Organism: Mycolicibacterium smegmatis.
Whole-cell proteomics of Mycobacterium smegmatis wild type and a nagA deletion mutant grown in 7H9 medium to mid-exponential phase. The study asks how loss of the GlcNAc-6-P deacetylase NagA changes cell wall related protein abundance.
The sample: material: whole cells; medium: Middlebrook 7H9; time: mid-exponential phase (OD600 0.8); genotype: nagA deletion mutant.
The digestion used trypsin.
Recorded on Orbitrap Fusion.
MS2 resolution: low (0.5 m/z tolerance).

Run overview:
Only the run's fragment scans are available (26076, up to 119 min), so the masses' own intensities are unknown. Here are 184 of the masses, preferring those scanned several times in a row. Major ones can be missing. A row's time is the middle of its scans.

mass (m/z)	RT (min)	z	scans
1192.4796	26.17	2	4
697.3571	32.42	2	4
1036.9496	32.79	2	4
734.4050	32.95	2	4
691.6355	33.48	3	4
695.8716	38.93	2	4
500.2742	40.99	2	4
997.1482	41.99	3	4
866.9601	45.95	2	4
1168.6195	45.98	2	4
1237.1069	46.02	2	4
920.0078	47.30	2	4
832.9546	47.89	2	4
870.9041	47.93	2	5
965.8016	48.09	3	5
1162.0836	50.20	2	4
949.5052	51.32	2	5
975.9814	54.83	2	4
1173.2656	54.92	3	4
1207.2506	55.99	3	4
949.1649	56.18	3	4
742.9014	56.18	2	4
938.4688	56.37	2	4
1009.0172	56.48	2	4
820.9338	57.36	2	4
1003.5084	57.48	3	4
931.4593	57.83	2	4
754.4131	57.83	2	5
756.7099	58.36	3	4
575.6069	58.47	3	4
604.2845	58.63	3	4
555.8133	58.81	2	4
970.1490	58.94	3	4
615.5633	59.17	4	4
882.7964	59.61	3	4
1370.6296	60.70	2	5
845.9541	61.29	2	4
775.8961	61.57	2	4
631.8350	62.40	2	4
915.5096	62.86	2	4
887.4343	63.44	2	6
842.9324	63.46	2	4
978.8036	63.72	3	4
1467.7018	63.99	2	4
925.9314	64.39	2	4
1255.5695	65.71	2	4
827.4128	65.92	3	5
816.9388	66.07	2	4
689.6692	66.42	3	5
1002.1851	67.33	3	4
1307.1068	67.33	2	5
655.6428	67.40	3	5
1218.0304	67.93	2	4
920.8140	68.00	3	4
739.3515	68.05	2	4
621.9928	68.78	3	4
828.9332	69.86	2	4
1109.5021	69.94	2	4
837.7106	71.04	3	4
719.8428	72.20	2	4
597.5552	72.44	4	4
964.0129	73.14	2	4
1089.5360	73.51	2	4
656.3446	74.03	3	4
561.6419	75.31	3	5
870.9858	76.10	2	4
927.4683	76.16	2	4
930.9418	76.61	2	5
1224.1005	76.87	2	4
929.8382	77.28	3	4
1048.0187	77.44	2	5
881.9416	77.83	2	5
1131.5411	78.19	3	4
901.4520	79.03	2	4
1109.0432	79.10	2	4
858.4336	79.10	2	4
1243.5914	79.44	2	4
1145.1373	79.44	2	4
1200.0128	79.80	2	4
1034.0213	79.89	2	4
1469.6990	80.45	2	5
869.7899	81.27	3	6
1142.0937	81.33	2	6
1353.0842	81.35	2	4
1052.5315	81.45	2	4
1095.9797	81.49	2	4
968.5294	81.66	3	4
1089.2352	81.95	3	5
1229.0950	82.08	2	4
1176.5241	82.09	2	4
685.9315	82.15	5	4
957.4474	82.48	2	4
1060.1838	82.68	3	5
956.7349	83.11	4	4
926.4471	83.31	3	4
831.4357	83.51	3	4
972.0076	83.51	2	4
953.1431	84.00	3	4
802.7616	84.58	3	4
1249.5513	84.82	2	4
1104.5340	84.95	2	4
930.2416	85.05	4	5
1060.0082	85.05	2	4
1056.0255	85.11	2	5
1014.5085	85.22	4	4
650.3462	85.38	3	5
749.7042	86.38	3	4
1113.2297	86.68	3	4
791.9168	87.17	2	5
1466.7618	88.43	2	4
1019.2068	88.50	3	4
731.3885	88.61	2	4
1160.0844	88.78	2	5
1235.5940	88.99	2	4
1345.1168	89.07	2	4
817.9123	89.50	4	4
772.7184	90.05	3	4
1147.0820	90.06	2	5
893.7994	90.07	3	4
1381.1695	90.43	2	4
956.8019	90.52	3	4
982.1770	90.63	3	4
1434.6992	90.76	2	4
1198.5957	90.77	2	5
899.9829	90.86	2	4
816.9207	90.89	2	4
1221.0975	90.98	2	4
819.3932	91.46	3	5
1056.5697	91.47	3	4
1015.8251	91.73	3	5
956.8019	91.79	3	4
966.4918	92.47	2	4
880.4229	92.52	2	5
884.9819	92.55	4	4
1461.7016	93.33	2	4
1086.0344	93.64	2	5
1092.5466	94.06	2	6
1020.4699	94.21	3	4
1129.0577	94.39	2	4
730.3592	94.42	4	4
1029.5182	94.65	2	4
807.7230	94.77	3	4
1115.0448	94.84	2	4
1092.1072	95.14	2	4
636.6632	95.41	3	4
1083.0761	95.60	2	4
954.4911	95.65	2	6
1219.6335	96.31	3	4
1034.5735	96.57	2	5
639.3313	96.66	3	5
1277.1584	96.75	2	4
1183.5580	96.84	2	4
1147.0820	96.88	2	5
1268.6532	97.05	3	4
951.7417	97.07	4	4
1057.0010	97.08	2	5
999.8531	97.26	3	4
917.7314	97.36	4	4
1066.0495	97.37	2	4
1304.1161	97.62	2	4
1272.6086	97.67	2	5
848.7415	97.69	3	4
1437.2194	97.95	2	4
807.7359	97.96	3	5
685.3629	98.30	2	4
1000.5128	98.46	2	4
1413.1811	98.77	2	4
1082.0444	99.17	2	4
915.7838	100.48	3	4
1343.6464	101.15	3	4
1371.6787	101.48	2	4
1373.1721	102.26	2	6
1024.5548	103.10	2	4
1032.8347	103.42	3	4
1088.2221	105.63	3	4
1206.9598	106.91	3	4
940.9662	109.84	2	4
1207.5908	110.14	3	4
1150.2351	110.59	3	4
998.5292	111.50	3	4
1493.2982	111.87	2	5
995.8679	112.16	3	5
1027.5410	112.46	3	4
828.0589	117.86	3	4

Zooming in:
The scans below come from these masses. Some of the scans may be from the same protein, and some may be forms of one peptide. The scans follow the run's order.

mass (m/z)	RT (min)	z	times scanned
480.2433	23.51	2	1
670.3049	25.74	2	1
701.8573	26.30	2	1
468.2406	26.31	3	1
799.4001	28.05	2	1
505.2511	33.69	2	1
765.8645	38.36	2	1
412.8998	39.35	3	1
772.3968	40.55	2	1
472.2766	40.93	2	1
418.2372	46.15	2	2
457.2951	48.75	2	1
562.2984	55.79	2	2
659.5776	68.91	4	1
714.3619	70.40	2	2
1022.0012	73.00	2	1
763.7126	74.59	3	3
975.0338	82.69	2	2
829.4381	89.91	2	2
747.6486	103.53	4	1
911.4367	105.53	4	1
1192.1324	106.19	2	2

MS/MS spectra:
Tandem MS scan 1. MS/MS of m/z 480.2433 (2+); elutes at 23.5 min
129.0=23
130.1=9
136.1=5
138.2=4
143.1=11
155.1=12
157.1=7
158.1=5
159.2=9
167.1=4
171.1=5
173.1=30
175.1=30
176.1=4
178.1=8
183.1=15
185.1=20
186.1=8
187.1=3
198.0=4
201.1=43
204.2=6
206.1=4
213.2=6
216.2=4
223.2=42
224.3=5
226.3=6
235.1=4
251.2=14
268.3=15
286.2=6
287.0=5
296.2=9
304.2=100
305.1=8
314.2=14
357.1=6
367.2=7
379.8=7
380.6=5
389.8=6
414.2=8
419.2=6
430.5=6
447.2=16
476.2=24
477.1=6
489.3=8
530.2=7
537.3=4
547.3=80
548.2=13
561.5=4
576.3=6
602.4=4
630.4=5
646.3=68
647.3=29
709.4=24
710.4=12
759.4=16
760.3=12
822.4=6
What it could be: {"EAIVAGDER": "99%"}
Protein: 2-nitropropane dioxygenase NPD (MSMEI_5048, I7G701)
Labelled peaks: 175.1: y1, 304.2: y2, 419.2: y3, 476.2: y4, 547.3: y5, 646.3: y6, 759.4: y7, 201.1: b2, 314.2: b3, 157.1: y1-H2O, 530.2: y5-NH3, 183.1: b2-H2O, 296.2: b3-H2O, 173.1: a2, 477.1: y4 iso1, 548.2: y5 iso1, 647.3: y6 iso1

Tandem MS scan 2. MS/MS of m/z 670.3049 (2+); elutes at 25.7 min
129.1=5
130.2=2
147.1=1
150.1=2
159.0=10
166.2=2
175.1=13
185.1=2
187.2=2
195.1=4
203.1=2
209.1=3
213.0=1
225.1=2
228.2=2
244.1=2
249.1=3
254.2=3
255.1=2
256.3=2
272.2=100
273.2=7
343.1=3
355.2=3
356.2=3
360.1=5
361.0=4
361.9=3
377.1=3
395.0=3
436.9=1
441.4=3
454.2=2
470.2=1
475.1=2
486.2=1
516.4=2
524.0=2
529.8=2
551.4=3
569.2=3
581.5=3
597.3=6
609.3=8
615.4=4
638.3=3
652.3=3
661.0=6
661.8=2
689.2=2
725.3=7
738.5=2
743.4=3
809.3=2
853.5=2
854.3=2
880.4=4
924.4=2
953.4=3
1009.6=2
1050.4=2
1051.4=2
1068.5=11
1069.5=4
What it could be: {"GSWEHQEVDPR": "99%"}
Protein: Protein IolB (MSMEG_4663, A0R188)
Labelled peaks: 175.1: y1, 272.2: y2, 615.4: y5, 743.4: y6, 880.4: y7, 725.3: b6, 854.3: b7, 953.4: b8, 1068.5: b9, 254.2: y2-H2O, 1051.4: b9-NH3, 159.0: imm W, 1069.5: b9 iso1

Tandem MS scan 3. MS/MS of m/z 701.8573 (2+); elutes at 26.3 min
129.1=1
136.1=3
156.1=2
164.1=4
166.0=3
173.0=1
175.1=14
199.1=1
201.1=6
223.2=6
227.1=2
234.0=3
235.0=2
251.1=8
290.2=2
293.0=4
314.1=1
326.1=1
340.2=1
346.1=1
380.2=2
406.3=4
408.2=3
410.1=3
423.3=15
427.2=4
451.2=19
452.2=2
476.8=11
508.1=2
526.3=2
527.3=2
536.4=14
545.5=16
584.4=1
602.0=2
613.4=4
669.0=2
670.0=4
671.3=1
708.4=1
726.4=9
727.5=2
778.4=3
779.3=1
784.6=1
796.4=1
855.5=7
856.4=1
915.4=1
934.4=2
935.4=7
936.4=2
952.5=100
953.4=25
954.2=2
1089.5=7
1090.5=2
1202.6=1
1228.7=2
What it could be: {"AEIHPELSVHDR": "99%"}
Protein: Lipase LipH (MSMEI_2983, I7G175)
Labelled peaks: 175.1: y1, 290.2: y2, 427.2: y3, 526.3: y4, 613.4: y5, 726.4: y6, 855.5: y7, 952.5: y8, 476.8: y8++, 1089.5: y9, 545.5: y9++, 201.1: b2, 451.2: b4, 1228.7: b11, 410.1: y3-NH3, 935.4: y8-NH3, 536.4: y9-H2O++, 423.3: a4, 452.2: b4 iso1, 727.5: y6 iso1, 856.4: y7 iso1, 936.4: y8-NH3 iso1, 953.4: y8 iso1, 1090.5: y9 iso1

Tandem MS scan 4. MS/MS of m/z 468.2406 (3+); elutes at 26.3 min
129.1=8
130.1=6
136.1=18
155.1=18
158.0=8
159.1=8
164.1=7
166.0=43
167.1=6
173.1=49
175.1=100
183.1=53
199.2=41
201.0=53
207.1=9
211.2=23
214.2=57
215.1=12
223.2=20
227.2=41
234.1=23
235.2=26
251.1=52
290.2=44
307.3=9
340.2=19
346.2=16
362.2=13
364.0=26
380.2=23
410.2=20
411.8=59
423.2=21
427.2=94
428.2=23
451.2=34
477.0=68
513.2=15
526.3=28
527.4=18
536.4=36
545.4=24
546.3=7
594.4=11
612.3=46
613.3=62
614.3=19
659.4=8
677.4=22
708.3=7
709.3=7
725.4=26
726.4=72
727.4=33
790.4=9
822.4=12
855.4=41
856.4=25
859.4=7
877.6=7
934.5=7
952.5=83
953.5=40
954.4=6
The same neutral mass as scan 3, at another charge and at about the same time. The peaks in common include that scan's y3, y4, y5, y6, y7, y8, y8++ and y9++.
What it could be: {"AEIHPELSVHDR": "99%"}
Protein: Lipase LipH (MSMEI_2983, I7G175)
Labelled peaks: 175.1: y1, 290.2: y2, 427.2: y3, 214.2: y3++, 526.3: y4, 613.3: y5, 307.3: y5++, 726.4: y6, 855.4: y7, 952.5: y8, 477.0: y8++, 545.4: y9++, 201.0: b2, 451.2: b4, 677.4: b6, 790.4: b7, 877.6: b8, 158.0: y1-NH3, 410.2: y3-NH3, 708.3: y6-H2O, 934.5: y8-H2O, 859.4: b8-H2O, 173.1: a2, 423.2: a4, 364.0: y6++ or y9+++, 614.3: y5 iso1, 727.4: y6 iso1, 856.4: y7 iso1, 953.5: y8 iso1

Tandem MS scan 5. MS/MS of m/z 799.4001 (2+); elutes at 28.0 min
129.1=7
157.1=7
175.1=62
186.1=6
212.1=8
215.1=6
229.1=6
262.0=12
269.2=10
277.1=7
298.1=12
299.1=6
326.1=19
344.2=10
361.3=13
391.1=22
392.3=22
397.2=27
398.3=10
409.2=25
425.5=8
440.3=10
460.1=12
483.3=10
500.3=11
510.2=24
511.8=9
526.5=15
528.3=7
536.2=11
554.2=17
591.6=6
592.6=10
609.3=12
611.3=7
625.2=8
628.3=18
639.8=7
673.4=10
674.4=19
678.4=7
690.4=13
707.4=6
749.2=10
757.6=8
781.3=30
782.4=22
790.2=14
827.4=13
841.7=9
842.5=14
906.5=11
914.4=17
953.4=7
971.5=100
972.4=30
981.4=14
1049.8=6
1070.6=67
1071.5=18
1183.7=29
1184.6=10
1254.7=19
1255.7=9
What it could be: {"GGAGTALVGSHTEVADR": "99%"}
Protein: Alkanesulfonate monooxygenase (MSMEI_2588, I7G721)
Labelled peaks: 175.1: y1, 361.3: y3, 690.4: y6, 827.4: y7, 914.4: y8, 971.5: y9, 1070.6: y10, 1183.7: y11, 592.6: y11++, 1254.7: y12, 678.4: y13++, 186.1: b3, 344.2: b5, 528.3: b7, 157.1: y1-H2O, 673.4: y6-NH3, 953.4: y9-H2O, 397.2: b6-H2O, 510.2: b7-H2O, 609.3: b8-H2O, 215.1: a4, 500.3: a7, 398.3: b6-H2O iso1, 972.4: y9 iso1, 1071.5: y10 iso1, 1184.6: y11 iso1, 1255.7: y12 iso1

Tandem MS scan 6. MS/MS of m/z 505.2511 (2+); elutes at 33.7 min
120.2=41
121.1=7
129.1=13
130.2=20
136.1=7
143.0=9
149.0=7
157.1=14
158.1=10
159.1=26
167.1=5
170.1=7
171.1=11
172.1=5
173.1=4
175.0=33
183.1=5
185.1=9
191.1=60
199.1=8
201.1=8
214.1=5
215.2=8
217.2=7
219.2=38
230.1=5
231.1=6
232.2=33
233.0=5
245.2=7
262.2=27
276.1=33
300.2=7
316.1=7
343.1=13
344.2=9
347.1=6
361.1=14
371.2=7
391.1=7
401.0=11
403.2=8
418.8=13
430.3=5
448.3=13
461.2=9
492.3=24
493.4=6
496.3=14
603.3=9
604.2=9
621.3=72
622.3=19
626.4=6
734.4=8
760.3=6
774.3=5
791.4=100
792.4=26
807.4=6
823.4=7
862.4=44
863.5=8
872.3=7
What it could be: {"FAGLETESR": "99%"}
Protein: NADH-fmn oxidoreductase (MSMEG_0415, A0QPJ0)
Labelled peaks: 175.0: y1, 262.2: y2, 391.1: y3, 492.3: y4, 621.3: y5, 734.4: y6, 791.4: y7, 862.4: y8, 219.2: b2, 276.1: b3, 157.1: y1-H2O, 245.2: y2-NH3, 603.3: y5-H2O, 201.1: b2-H2O, 371.2: b4-H2O, 191.1: a2, 807.4: a8, 496.3: prec-H2O++, 493.4: y4 iso1, 622.3: y5 iso1, 792.4: y7 iso1, 863.5: y8 iso1

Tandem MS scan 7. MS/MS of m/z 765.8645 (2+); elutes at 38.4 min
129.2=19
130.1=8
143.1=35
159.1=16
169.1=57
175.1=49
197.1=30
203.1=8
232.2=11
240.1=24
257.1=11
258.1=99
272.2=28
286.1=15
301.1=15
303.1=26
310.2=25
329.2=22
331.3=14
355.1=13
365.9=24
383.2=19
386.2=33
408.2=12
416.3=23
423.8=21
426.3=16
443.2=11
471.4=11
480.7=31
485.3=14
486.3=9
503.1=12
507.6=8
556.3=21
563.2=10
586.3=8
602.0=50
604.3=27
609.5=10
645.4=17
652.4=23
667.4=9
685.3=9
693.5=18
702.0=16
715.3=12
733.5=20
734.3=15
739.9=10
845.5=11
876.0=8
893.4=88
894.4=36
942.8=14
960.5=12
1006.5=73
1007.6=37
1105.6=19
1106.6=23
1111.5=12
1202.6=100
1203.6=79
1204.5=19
What it could be: {"AADAPVIC[Carbamidomethyl]ETAEAGR": "99%"}
Protein: Endonuclease IV (MSMEG_1383, A0QS81)
Labelled peaks: 175.1: y1, 232.2: y2, 303.1: y3, 604.3: y6, 733.5: y7, 893.4: y8, 1006.5: y9, 1105.6: y10, 1202.6: y11, 602.0: y11++, 143.1: b2, 258.1: b3, 329.2: b4, 426.3: b5, 485.3: y5-H2O, 586.3: y6-H2O, 715.3: y7-H2O, 240.1: b3-H2O, 408.2: b5-H2O, 301.1: a4, 894.4: y8 iso1, 1007.6: y9 iso1, 1203.6: y11 iso1

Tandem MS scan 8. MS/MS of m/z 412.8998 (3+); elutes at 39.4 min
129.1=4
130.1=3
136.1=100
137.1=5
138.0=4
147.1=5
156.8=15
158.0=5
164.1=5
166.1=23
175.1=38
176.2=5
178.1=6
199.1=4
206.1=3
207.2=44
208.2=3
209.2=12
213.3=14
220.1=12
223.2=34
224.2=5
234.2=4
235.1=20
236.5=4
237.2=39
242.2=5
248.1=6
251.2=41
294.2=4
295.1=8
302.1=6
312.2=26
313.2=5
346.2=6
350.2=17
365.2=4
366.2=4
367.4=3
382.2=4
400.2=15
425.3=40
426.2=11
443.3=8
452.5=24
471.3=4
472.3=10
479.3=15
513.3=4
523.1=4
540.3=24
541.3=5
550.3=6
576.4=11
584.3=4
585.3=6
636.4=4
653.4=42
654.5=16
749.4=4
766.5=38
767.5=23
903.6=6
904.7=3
What it could be: {"AYVHLIDLHR": "99%"}
Protein: Siderophore binding protein (MSMEG_5191, A0R2Q0)
Labelled peaks: 175.1: y1, 312.2: y2, 156.8: y2++, 425.3: y3, 213.3: y3++, 540.3: y4, 653.4: y5, 766.5: y6, 903.6: y7, 452.5: y7++, 235.1: b2, 471.3: b4, 584.3: b5, 294.2: y2-H2O, 295.1: y2-NH3, 636.4: y5-NH3, 207.2: a2, 443.3: y7-H2O++ or a4, 136.1: imm Y, 426.2: y3 iso1, 541.3: y4 iso1, 654.5: y5 iso1, 767.5: y6 iso1, 904.7: y7 iso1

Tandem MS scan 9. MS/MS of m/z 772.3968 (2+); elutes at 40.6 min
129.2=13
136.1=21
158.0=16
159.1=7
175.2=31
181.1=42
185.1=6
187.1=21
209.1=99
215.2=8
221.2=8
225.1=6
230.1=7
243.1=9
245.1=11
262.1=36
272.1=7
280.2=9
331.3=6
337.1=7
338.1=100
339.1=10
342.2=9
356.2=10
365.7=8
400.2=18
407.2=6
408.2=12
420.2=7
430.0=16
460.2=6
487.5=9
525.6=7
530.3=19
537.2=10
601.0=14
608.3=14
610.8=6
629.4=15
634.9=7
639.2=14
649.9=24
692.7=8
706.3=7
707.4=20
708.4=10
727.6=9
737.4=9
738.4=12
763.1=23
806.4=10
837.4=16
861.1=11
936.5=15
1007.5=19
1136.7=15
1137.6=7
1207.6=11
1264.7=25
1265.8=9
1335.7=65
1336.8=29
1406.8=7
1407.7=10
What it could be: {"HAAGAEAVVVSVDYR": "99%"}
Protein: Lipase LipH (MSMEI_2983, I7G175)
Labelled peaks: 175.2: y1, 338.1: y2, 639.2: y5, 738.4: y6, 837.4: y7, 936.5: y8, 1007.5: y9, 1136.7: y10, 1207.6: y11, 1264.7: y12, 1335.7: y13, 1406.8: y14, 209.1: b2, 280.2: b3, 337.1: b4, 408.2: b5, 537.2: b6, 608.3: b7, 707.4: b8, 806.4: b9, 158.0: y1-NH3, 262.1: b3-H2O, 181.1: a2, 136.1: imm Y, 708.4: b8 iso1, 1137.6: y10 iso1, 1265.8: y12 iso1, 1336.8: y13 iso1

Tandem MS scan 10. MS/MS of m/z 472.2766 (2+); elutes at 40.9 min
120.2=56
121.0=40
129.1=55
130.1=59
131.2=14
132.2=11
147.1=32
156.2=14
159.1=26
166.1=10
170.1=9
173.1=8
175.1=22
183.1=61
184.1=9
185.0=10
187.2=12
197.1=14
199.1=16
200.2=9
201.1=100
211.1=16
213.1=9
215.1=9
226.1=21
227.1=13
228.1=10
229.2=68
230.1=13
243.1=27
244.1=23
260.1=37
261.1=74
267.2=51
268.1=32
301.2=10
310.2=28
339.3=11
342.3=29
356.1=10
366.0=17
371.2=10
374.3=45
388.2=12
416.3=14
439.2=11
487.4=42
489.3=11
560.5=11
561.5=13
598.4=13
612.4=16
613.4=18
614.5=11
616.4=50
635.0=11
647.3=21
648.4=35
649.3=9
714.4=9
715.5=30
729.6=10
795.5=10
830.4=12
What it could be: {"EVVEILNK": "99%"}
Protein: 2-nitropropane dioxygenase NPD (MSMEI_5048, I7G701)
Labelled peaks: 147.1: y1, 261.1: y2, 374.3: y3, 487.4: y4, 616.4: y5, 715.5: y6, 229.2: b2, 129.1: y1-H2O, 598.4: y5-H2O, 211.1: b2-H2O, 310.2: b3-H2O, 439.2: b4-H2O, 201.1: a2

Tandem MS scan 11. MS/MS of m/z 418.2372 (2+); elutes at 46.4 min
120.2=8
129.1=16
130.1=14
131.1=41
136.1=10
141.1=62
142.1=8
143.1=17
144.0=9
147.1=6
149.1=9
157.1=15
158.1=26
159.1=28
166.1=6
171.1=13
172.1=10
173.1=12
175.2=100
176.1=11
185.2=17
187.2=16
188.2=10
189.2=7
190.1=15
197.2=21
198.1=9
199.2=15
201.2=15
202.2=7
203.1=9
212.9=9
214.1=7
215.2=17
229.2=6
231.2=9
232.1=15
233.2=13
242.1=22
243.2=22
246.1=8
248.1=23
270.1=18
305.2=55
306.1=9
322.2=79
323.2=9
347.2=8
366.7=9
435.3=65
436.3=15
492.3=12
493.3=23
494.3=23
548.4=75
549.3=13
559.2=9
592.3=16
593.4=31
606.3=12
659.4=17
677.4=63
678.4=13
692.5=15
What it could be: {"GTELIFR": "99%"}
Protein: 2-nitropropane dioxygenase NPD (MSMEI_5048, I7G701)
Labelled peaks: 175.2: y1, 322.2: y2, 435.3: y3, 548.4: y4, 677.4: y5, 159.1: b2, 157.1: y1-H2O, 158.1: y1-NH3, 305.2: y2-NH3, 659.4: y5-H2O, 141.1: b2-H2O, 270.1: b3-H2O, 131.1: a2, 120.2: imm F, 436.3: y3 iso1, 549.3: y4 iso1, 678.4: y5 iso1

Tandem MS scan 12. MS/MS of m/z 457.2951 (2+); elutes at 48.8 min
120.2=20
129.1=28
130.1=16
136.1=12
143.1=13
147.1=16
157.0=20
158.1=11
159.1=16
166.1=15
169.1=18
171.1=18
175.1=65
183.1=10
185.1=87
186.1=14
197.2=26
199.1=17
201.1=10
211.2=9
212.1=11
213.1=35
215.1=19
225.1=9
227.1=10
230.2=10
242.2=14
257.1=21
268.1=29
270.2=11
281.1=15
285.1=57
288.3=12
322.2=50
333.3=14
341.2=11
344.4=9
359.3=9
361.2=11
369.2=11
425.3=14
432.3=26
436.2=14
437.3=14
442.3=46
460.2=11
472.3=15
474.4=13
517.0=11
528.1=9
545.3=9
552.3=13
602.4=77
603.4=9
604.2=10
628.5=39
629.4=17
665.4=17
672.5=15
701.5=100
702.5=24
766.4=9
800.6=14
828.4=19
What it could be: {"LVVGLAVSR": "99%"}
Protein: Thioesterase superfamily protein (MSMEG_0128, A0QNQ6)
Labelled peaks: 175.1: y1, 361.2: y3, 432.3: y4, 545.3: y5, 602.4: y6, 701.5: y7, 800.6: y8, 213.1: b2, 369.2: b4, 185.1: a2, 603.4: y6 iso1, 702.5: y7 iso1

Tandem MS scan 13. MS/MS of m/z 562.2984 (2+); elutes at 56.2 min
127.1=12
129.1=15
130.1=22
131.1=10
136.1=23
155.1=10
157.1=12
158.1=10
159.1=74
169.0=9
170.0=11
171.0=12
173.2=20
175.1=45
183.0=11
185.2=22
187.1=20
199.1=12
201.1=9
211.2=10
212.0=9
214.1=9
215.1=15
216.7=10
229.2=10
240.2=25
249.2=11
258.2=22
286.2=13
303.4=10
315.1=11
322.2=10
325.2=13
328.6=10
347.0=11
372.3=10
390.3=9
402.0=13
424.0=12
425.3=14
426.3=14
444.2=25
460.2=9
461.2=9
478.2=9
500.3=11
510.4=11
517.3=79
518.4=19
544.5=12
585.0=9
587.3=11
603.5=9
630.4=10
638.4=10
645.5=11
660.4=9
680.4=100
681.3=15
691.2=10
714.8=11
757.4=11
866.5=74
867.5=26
What it could be: {"ASVWYGATLR": "99%"}
Protein: Siderophore binding protein (MSMEG_5191, A0R2Q0)
Labelled peaks: 175.1: y1, 460.2: y4, 517.3: y5, 680.4: y6, 866.5: y7, 258.2: b3, 444.2: b4, 157.1: y1-H2O, 500.3: y5-NH3, 240.2: b3-H2O, 426.3: b4-H2O, 136.1: imm Y, 518.4: y5 iso1, 681.3: y6 iso1, 867.5: y7 iso1

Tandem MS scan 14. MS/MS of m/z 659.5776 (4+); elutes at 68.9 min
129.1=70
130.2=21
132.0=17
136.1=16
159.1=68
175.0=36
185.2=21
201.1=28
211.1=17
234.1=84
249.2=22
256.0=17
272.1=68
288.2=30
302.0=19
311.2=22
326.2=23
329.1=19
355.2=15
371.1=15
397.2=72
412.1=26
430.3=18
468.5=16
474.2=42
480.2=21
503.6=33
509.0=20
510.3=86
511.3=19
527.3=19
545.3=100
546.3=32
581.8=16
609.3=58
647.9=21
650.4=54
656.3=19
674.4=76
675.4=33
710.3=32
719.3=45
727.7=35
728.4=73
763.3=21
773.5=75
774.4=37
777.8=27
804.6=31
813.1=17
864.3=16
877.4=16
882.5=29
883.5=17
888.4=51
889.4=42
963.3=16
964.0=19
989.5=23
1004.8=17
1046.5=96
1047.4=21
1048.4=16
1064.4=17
What it could be: {"WDEDGEKRIPLDVAEGDTVIYSK": "99%"}
Protein: Co-chaperonin GroES (groES, A0QSS3)
Labelled peaks: 234.1: y2, 397.2: y3, 510.3: y4, 609.3: y5, 710.3: y6, 882.5: y8, 888.4: y16++, 302.0: b2, 727.7: b12++, 777.8: b13++, 813.1: b14++, 877.4: b15++, 963.3: b17++, 129.1: y1-H2O, 136.1: imm Y, 159.1: imm W, 511.3: y4 iso1, 883.5: y8 iso1

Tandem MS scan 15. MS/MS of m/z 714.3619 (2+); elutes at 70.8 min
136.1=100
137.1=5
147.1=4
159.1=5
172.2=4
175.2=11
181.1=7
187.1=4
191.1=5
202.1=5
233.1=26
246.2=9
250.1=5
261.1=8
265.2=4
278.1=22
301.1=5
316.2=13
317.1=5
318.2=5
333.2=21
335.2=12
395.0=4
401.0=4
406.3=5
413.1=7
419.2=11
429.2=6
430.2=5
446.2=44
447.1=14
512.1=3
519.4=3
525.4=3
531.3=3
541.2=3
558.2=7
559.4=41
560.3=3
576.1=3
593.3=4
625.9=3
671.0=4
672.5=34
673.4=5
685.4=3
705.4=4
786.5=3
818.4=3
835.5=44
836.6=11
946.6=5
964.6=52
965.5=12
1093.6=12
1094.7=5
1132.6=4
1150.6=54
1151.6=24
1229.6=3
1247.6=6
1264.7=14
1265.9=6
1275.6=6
What it could be: {"YNGEEYLILSAR": "99%"}
Protein: Co-chaperonin GroES (groES, A0QSS3)
Labelled peaks: 175.2: y1, 246.2: y2, 333.2: y3, 559.4: y5, 672.5: y6, 835.5: y7, 964.6: y8, 1093.6: y9, 1150.6: y10, 1264.7: y11, 278.1: b2, 335.2: b3, 593.3: b5, 316.2: y3-NH3, 429.2: y4-NH3, 946.6: y8-H2O, 1132.6: y10-H2O, 1247.6: y11-NH3, 261.1: b2-NH3, 318.2: b3-NH3, 250.1: a2, 446.2: y4 or b4-H2O, 705.4: prec-H2O++, 560.3: y5 iso1, 673.4: y6 iso1, 836.6: y7 iso1, 965.5: y8 iso1, 1094.7: y9 iso1, 1151.6: y10 iso1

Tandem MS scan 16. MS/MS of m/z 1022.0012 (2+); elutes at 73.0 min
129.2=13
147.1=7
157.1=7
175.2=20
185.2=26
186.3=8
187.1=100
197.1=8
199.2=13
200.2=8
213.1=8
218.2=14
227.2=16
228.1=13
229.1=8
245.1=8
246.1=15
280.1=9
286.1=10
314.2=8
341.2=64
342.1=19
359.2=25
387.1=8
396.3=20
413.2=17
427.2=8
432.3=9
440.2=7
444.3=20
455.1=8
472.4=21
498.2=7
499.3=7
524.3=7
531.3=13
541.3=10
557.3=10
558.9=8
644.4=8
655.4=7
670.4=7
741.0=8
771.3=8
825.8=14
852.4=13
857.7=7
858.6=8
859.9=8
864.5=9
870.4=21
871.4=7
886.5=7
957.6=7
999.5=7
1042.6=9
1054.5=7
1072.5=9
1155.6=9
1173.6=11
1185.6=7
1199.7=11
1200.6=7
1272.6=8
What it could be: {"LLNMISADEPDAEKETVPA": "99%"}
Protein: 2-nitropropane dioxygenase NPD (MSMEI_5048, I7G701)
Labelled peaks: 187.1: y2, 286.1: y3, 1185.6: y11, 227.2: b2, 341.2: b3, 472.4: b4, 858.6: b8, 1199.7: b11, 498.2: y5-H2O, 455.1: b4-NH3, 655.4: b6-NH3, 199.2: a2, 444.3: a4, 557.3: a5, 1200.6: b11 iso1

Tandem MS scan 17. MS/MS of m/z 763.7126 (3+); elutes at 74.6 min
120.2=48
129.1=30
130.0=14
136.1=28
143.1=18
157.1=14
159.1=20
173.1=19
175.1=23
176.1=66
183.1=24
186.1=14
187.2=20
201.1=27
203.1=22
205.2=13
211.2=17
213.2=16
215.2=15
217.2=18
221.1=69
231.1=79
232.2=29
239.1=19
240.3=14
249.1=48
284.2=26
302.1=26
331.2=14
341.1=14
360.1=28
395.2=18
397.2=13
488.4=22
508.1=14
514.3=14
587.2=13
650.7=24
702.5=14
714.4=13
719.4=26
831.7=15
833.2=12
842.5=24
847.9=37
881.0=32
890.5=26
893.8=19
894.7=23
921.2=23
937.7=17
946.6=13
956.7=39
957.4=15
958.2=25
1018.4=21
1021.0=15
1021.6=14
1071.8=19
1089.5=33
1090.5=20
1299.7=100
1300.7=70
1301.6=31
What it could be: {"FTEAFGVTHPIAQGGMQWVGR": "99%"}
Protein: 2-nitropropane dioxygenase NPD (MSMEI_5048, I7G701)
Labelled peaks: 175.1: y1, 232.2: y2, 331.2: y3, 890.5: y8, 1018.4: y9, 1089.5: y10, 1299.7: y12, 650.7: y12++, 719.4: y13++, 847.9: y16++, 921.2: y17++, 956.7: y18++, 1071.8: y20++, 249.1: b2, 215.2: y2-NH3, 231.1: b2-H2O, 360.1: b3-H2O, 221.1: a2, 120.2: imm F, 159.1: imm W, 1090.5: y10 iso1, 1300.7: y12 iso1

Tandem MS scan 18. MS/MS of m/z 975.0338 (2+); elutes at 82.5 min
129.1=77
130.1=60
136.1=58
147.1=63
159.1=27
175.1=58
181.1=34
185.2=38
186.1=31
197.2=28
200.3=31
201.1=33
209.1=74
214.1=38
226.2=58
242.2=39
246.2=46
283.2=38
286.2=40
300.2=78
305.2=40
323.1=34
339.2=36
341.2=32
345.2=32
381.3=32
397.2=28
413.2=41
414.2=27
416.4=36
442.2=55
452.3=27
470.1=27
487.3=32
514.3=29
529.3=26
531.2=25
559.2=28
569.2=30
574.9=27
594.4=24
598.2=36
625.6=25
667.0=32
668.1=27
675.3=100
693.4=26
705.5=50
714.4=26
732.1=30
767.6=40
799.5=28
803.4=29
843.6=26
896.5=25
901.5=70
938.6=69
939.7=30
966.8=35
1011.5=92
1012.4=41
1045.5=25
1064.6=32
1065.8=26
What it could be: {"HANFGAGQIDPQLLAAVVK": "99%"}
Protein: Endonuclease IV (MSMEG_1383, A0QS81)
Labelled peaks: 147.1: y1, 246.2: y2, 345.2: y3, 416.4: y4, 487.3: y5, 938.6: y9, 209.1: b2, 323.1: b3, 598.2: b6, 896.5: b9, 1011.5: b10, 129.1: y1-H2O, 574.9: y11-H2O++, 305.2: b3-H2O, 452.3: b4-H2O, 181.1: a2, 470.1: b4 or y9++, 939.7: y9 iso1, 1012.4: b10 iso1

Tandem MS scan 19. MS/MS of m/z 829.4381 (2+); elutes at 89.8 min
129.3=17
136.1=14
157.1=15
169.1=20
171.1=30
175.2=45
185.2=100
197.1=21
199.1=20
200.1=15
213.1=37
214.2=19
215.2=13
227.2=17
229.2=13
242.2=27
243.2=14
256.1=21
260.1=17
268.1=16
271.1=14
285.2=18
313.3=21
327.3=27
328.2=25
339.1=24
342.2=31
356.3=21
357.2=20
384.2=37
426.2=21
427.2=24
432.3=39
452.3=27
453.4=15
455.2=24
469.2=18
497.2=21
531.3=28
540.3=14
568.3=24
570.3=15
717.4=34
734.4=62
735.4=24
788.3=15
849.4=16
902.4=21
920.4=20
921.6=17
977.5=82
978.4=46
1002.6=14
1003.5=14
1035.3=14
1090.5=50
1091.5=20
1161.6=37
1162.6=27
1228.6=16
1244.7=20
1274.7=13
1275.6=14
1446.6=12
What it could be: {"GLAAALALGADGINMGSR": "99%"}
Protein: 2-nitropropane dioxygenase NPD (MSMEI_5048, I7G701)
Labelled peaks: 175.2: y1, 734.4: y7, 849.4: y8, 920.4: y9, 977.5: y10, 1090.5: y11, 1161.6: y12, 1274.7: y13, 171.1: b2, 242.2: b3, 313.3: b4, 384.2: b5, 497.2: b6, 568.3: b7, 157.1: y1-H2O, 717.4: y7-NH3, 902.4: y9-H2O, 285.2: a4, 356.3: a5, 469.2: a6, 540.3: a7, 735.4: y7 iso1, 978.4: y10 iso1, 1091.5: y11 iso1, 1162.6: y12 iso1

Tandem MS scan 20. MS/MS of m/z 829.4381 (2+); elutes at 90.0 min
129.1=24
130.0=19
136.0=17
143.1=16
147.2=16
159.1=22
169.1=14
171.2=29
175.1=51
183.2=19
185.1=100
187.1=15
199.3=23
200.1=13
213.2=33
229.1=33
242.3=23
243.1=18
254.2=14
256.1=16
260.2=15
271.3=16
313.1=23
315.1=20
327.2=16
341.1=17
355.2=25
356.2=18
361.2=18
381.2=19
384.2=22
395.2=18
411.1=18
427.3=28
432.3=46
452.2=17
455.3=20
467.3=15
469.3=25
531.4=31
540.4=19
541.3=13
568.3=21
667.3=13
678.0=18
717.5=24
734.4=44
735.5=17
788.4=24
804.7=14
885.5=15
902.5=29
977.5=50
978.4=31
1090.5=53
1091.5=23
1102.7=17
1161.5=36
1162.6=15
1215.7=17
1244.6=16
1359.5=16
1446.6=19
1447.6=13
Same precursor as scan 19 and at about the same time. Recurring here: scan 19's b4, b5, b7, y1, y7, y10, y11 and y12.
What it could be: {"GLAAALALGADGINMGSR": "99%"}
Protein: 2-nitropropane dioxygenase NPD (MSMEI_5048, I7G701)
Labelled peaks: 175.1: y1, 734.4: y7, 977.5: y10, 1090.5: y11, 1161.5: y12, 171.2: b2, 242.3: b3, 313.1: b4, 384.2: b5, 568.3: b7, 432.3: y4-H2O, 902.5: y9-H2O, 143.1: a2, 469.3: a6, 540.4: a7, 735.5: y7 iso1, 978.4: y10 iso1, 1091.5: y11 iso1, 1162.6: y12 iso1

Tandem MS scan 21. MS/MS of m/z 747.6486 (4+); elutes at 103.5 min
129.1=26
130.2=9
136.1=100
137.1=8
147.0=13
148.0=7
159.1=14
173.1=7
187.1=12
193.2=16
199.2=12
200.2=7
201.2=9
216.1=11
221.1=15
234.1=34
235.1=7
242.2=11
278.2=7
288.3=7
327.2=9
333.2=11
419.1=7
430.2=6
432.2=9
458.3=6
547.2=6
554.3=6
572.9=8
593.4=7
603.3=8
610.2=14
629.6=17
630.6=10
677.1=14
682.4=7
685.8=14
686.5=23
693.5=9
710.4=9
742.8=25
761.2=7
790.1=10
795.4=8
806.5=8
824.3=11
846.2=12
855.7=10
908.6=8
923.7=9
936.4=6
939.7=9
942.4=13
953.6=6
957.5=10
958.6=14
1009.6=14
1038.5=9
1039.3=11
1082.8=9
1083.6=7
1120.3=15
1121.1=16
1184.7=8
What it could be: {"YGGTEIKYNGEEYLILSARDVLAVVSK": "99%"}
Protein: Co-chaperonin GroES (groES, A0QSS3)
Labelled peaks: 147.0: y1, 234.1: y2, 333.2: y3, 432.2: y4, 572.9: y11++, 629.6: y12++, 685.8: y13++, 742.8: y14++, 824.3: y15++, 1038.5: y19++, 1120.3: y20++, 790.1: y21+++, 221.1: b2, 278.2: b3, 129.1: y1-H2O, 216.1: y2-H2O, 677.1: y13-H2O++, 603.3: b6-H2O, 193.2: a2, 136.1: imm Y

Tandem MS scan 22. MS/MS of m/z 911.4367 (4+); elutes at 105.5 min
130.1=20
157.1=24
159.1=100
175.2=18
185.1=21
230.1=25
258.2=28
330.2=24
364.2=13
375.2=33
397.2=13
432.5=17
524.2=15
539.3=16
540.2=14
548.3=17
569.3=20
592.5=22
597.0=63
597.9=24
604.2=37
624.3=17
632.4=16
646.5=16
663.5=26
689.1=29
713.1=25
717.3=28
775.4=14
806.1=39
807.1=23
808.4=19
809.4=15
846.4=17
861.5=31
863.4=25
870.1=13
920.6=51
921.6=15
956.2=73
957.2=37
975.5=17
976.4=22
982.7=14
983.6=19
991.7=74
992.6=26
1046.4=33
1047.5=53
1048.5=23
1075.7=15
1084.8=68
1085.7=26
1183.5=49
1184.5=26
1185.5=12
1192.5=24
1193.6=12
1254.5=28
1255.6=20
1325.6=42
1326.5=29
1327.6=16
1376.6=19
What it could be: {"LAPEHPYPAAVDDVWAATQWVAAHAEELGGDAER": "99%"}
Protein: Lipase LipH (MSMEI_2983, I7G175)
Labelled peaks: 175.2: y1, 375.2: y3, 604.2: y6, 717.3: y7, 846.4: y8, 975.5: y9, 1046.4: y10, 1183.5: y11, 592.5: y11++, 1254.5: y12, 1325.6: y13, 663.5: y13++, 713.1: y14++, 806.1: y15++, 870.1: y16++, 920.6: y17++, 956.2: y18++, 991.7: y19++, 1084.8: y20++, 185.1: b2, 548.3: b5, 808.4: b7, 976.4: b9, 1047.5: b10, 1376.6: b13, 689.1: b13++, 157.1: a2 or y1-H2O, 524.2: b10++ or y10++, 159.1: imm W, 1048.5: b10 iso1, 1184.5: y11 iso1, 1255.6: y12 iso1, 1326.5: y13 iso1

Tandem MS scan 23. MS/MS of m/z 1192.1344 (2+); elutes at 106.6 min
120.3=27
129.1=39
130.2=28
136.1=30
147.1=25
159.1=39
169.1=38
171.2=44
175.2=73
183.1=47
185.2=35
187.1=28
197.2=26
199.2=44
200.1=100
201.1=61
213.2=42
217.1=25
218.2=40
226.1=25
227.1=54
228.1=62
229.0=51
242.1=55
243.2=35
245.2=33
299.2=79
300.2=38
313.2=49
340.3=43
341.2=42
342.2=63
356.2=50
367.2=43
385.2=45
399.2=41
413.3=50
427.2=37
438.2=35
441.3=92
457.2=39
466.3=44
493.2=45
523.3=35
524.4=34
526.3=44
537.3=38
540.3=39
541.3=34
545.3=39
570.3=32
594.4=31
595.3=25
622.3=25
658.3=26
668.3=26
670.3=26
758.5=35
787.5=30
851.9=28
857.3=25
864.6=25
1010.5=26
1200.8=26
What it could be: {"AQVVAGLPGGTLDEAFAQIGELAR": "90%"}
Protein: Serine/threonine protein phosphatase PstP (MSMEG_0033, A0QNG5)
Labelled peaks: 175.2: y1, 545.3: y5, 658.3: y6, 857.3: y8, 200.1: b2, 299.2: b3, 526.3: b6, 228.1: y2-H2O, 183.1: b2-NH3, 622.3: b7-NH3, 120.3: imm F

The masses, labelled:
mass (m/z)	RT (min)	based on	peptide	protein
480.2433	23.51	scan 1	EAIVAGDER	2-nitropropane dioxygenase NPD (I7G701)
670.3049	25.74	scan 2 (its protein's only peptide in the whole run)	GSWEHQEVDPR	Protein IolB (A0R188) (rests on one peptide)
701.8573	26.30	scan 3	AEIHPELSVHDR	Lipase LipH (I7G175)
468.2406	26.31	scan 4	AEIHPELSVHDR	Lipase LipH (I7G175)
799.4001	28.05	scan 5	GGAGTALVGSHTEVADR	Alkanesulfonate monooxygenase (I7G721)
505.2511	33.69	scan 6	FAGLETESR	NADH-fmn oxidoreductase (A0QPJ0)
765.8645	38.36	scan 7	AADAPVIC[Carbamidomethyl]ETAEAGR	Endonuclease IV (A0QS81)
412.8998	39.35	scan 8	AYVHLIDLHR	Siderophore binding protein (A0R2Q0)
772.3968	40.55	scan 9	HAAGAEAVVVSVDYR	Lipase LipH (I7G175)
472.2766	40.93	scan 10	EVVEILNK	2-nitropropane dioxygenase NPD (I7G701)
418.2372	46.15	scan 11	GTELIFR	2-nitropropane dioxygenase NPD (I7G701)
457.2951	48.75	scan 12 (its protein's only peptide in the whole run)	LVVGLAVSR	Thioesterase superfamily protein (A0QNQ6) (rests on one peptide)
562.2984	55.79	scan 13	ASVWYGATLR	Siderophore binding protein (A0R2Q0)
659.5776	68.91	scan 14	WDEDGEKRIPLDVAEGDTVIYSK	groES
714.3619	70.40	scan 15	YNGEEYLILSAR	groES
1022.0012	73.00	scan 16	LLNMISADEPDAEKETVPA	2-nitropropane dioxygenase NPD (I7G701)
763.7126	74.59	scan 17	FTEAFGVTHPIAQGGMQWVGR	2-nitropropane dioxygenase NPD (I7G701)
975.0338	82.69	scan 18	HANFGAGQIDPQLLAAVVK	Endonuclease IV (A0QS81)
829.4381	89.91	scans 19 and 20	GLAAALALGADGINMGSR	2-nitropropane dioxygenase NPD (I7G701)
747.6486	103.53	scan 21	YGGTEIKYNGEEYLILSARDVLAVVSK	groES
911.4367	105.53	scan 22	LAPEHPYPAAVDDVWAATQWVAAHAEELGGDAER	Lipase LipH (I7G175)
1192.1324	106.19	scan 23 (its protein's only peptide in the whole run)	AQVVAGLPGGTLDEAFAQIGELAR	Serine/threonine protein phosphatase PstP (A0QNG5) (rests on one peptide)

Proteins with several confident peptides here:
- Scans 1, 10, 11, 16, 17, 19 and 20: 6 peptides of 2-nitropropane dioxygenase NPD (MSMEI_5048, I7G701). These scans cover residues 7-27, 185-202, 217-232, 248-255 and 319-337 of its 337 residues.
- Scans 3, 4, 9 and 22: 3 peptides of Lipase LipH (MSMEI_2983, I7G175). These scans cover residues 44-55 and 105-153 of its 315 residues.
- Scans 7 and 18: 2 peptides of Endonuclease IV (MSMEG_1383, A0QS81). These scans cover residues 205-238 of its 250 residues.
- Scans 8 and 13: 2 peptides of Siderophore binding protein (MSMEG_5191, A0R2Q0). These scans cover residues 38-47 and 161-170 of its 173 residues.
- Scans 14, 15 and 21: 3 peptides of Co-chaperonin GroES (groES, A0QSS3). These scans cover residues 51-100 of its 100 residues.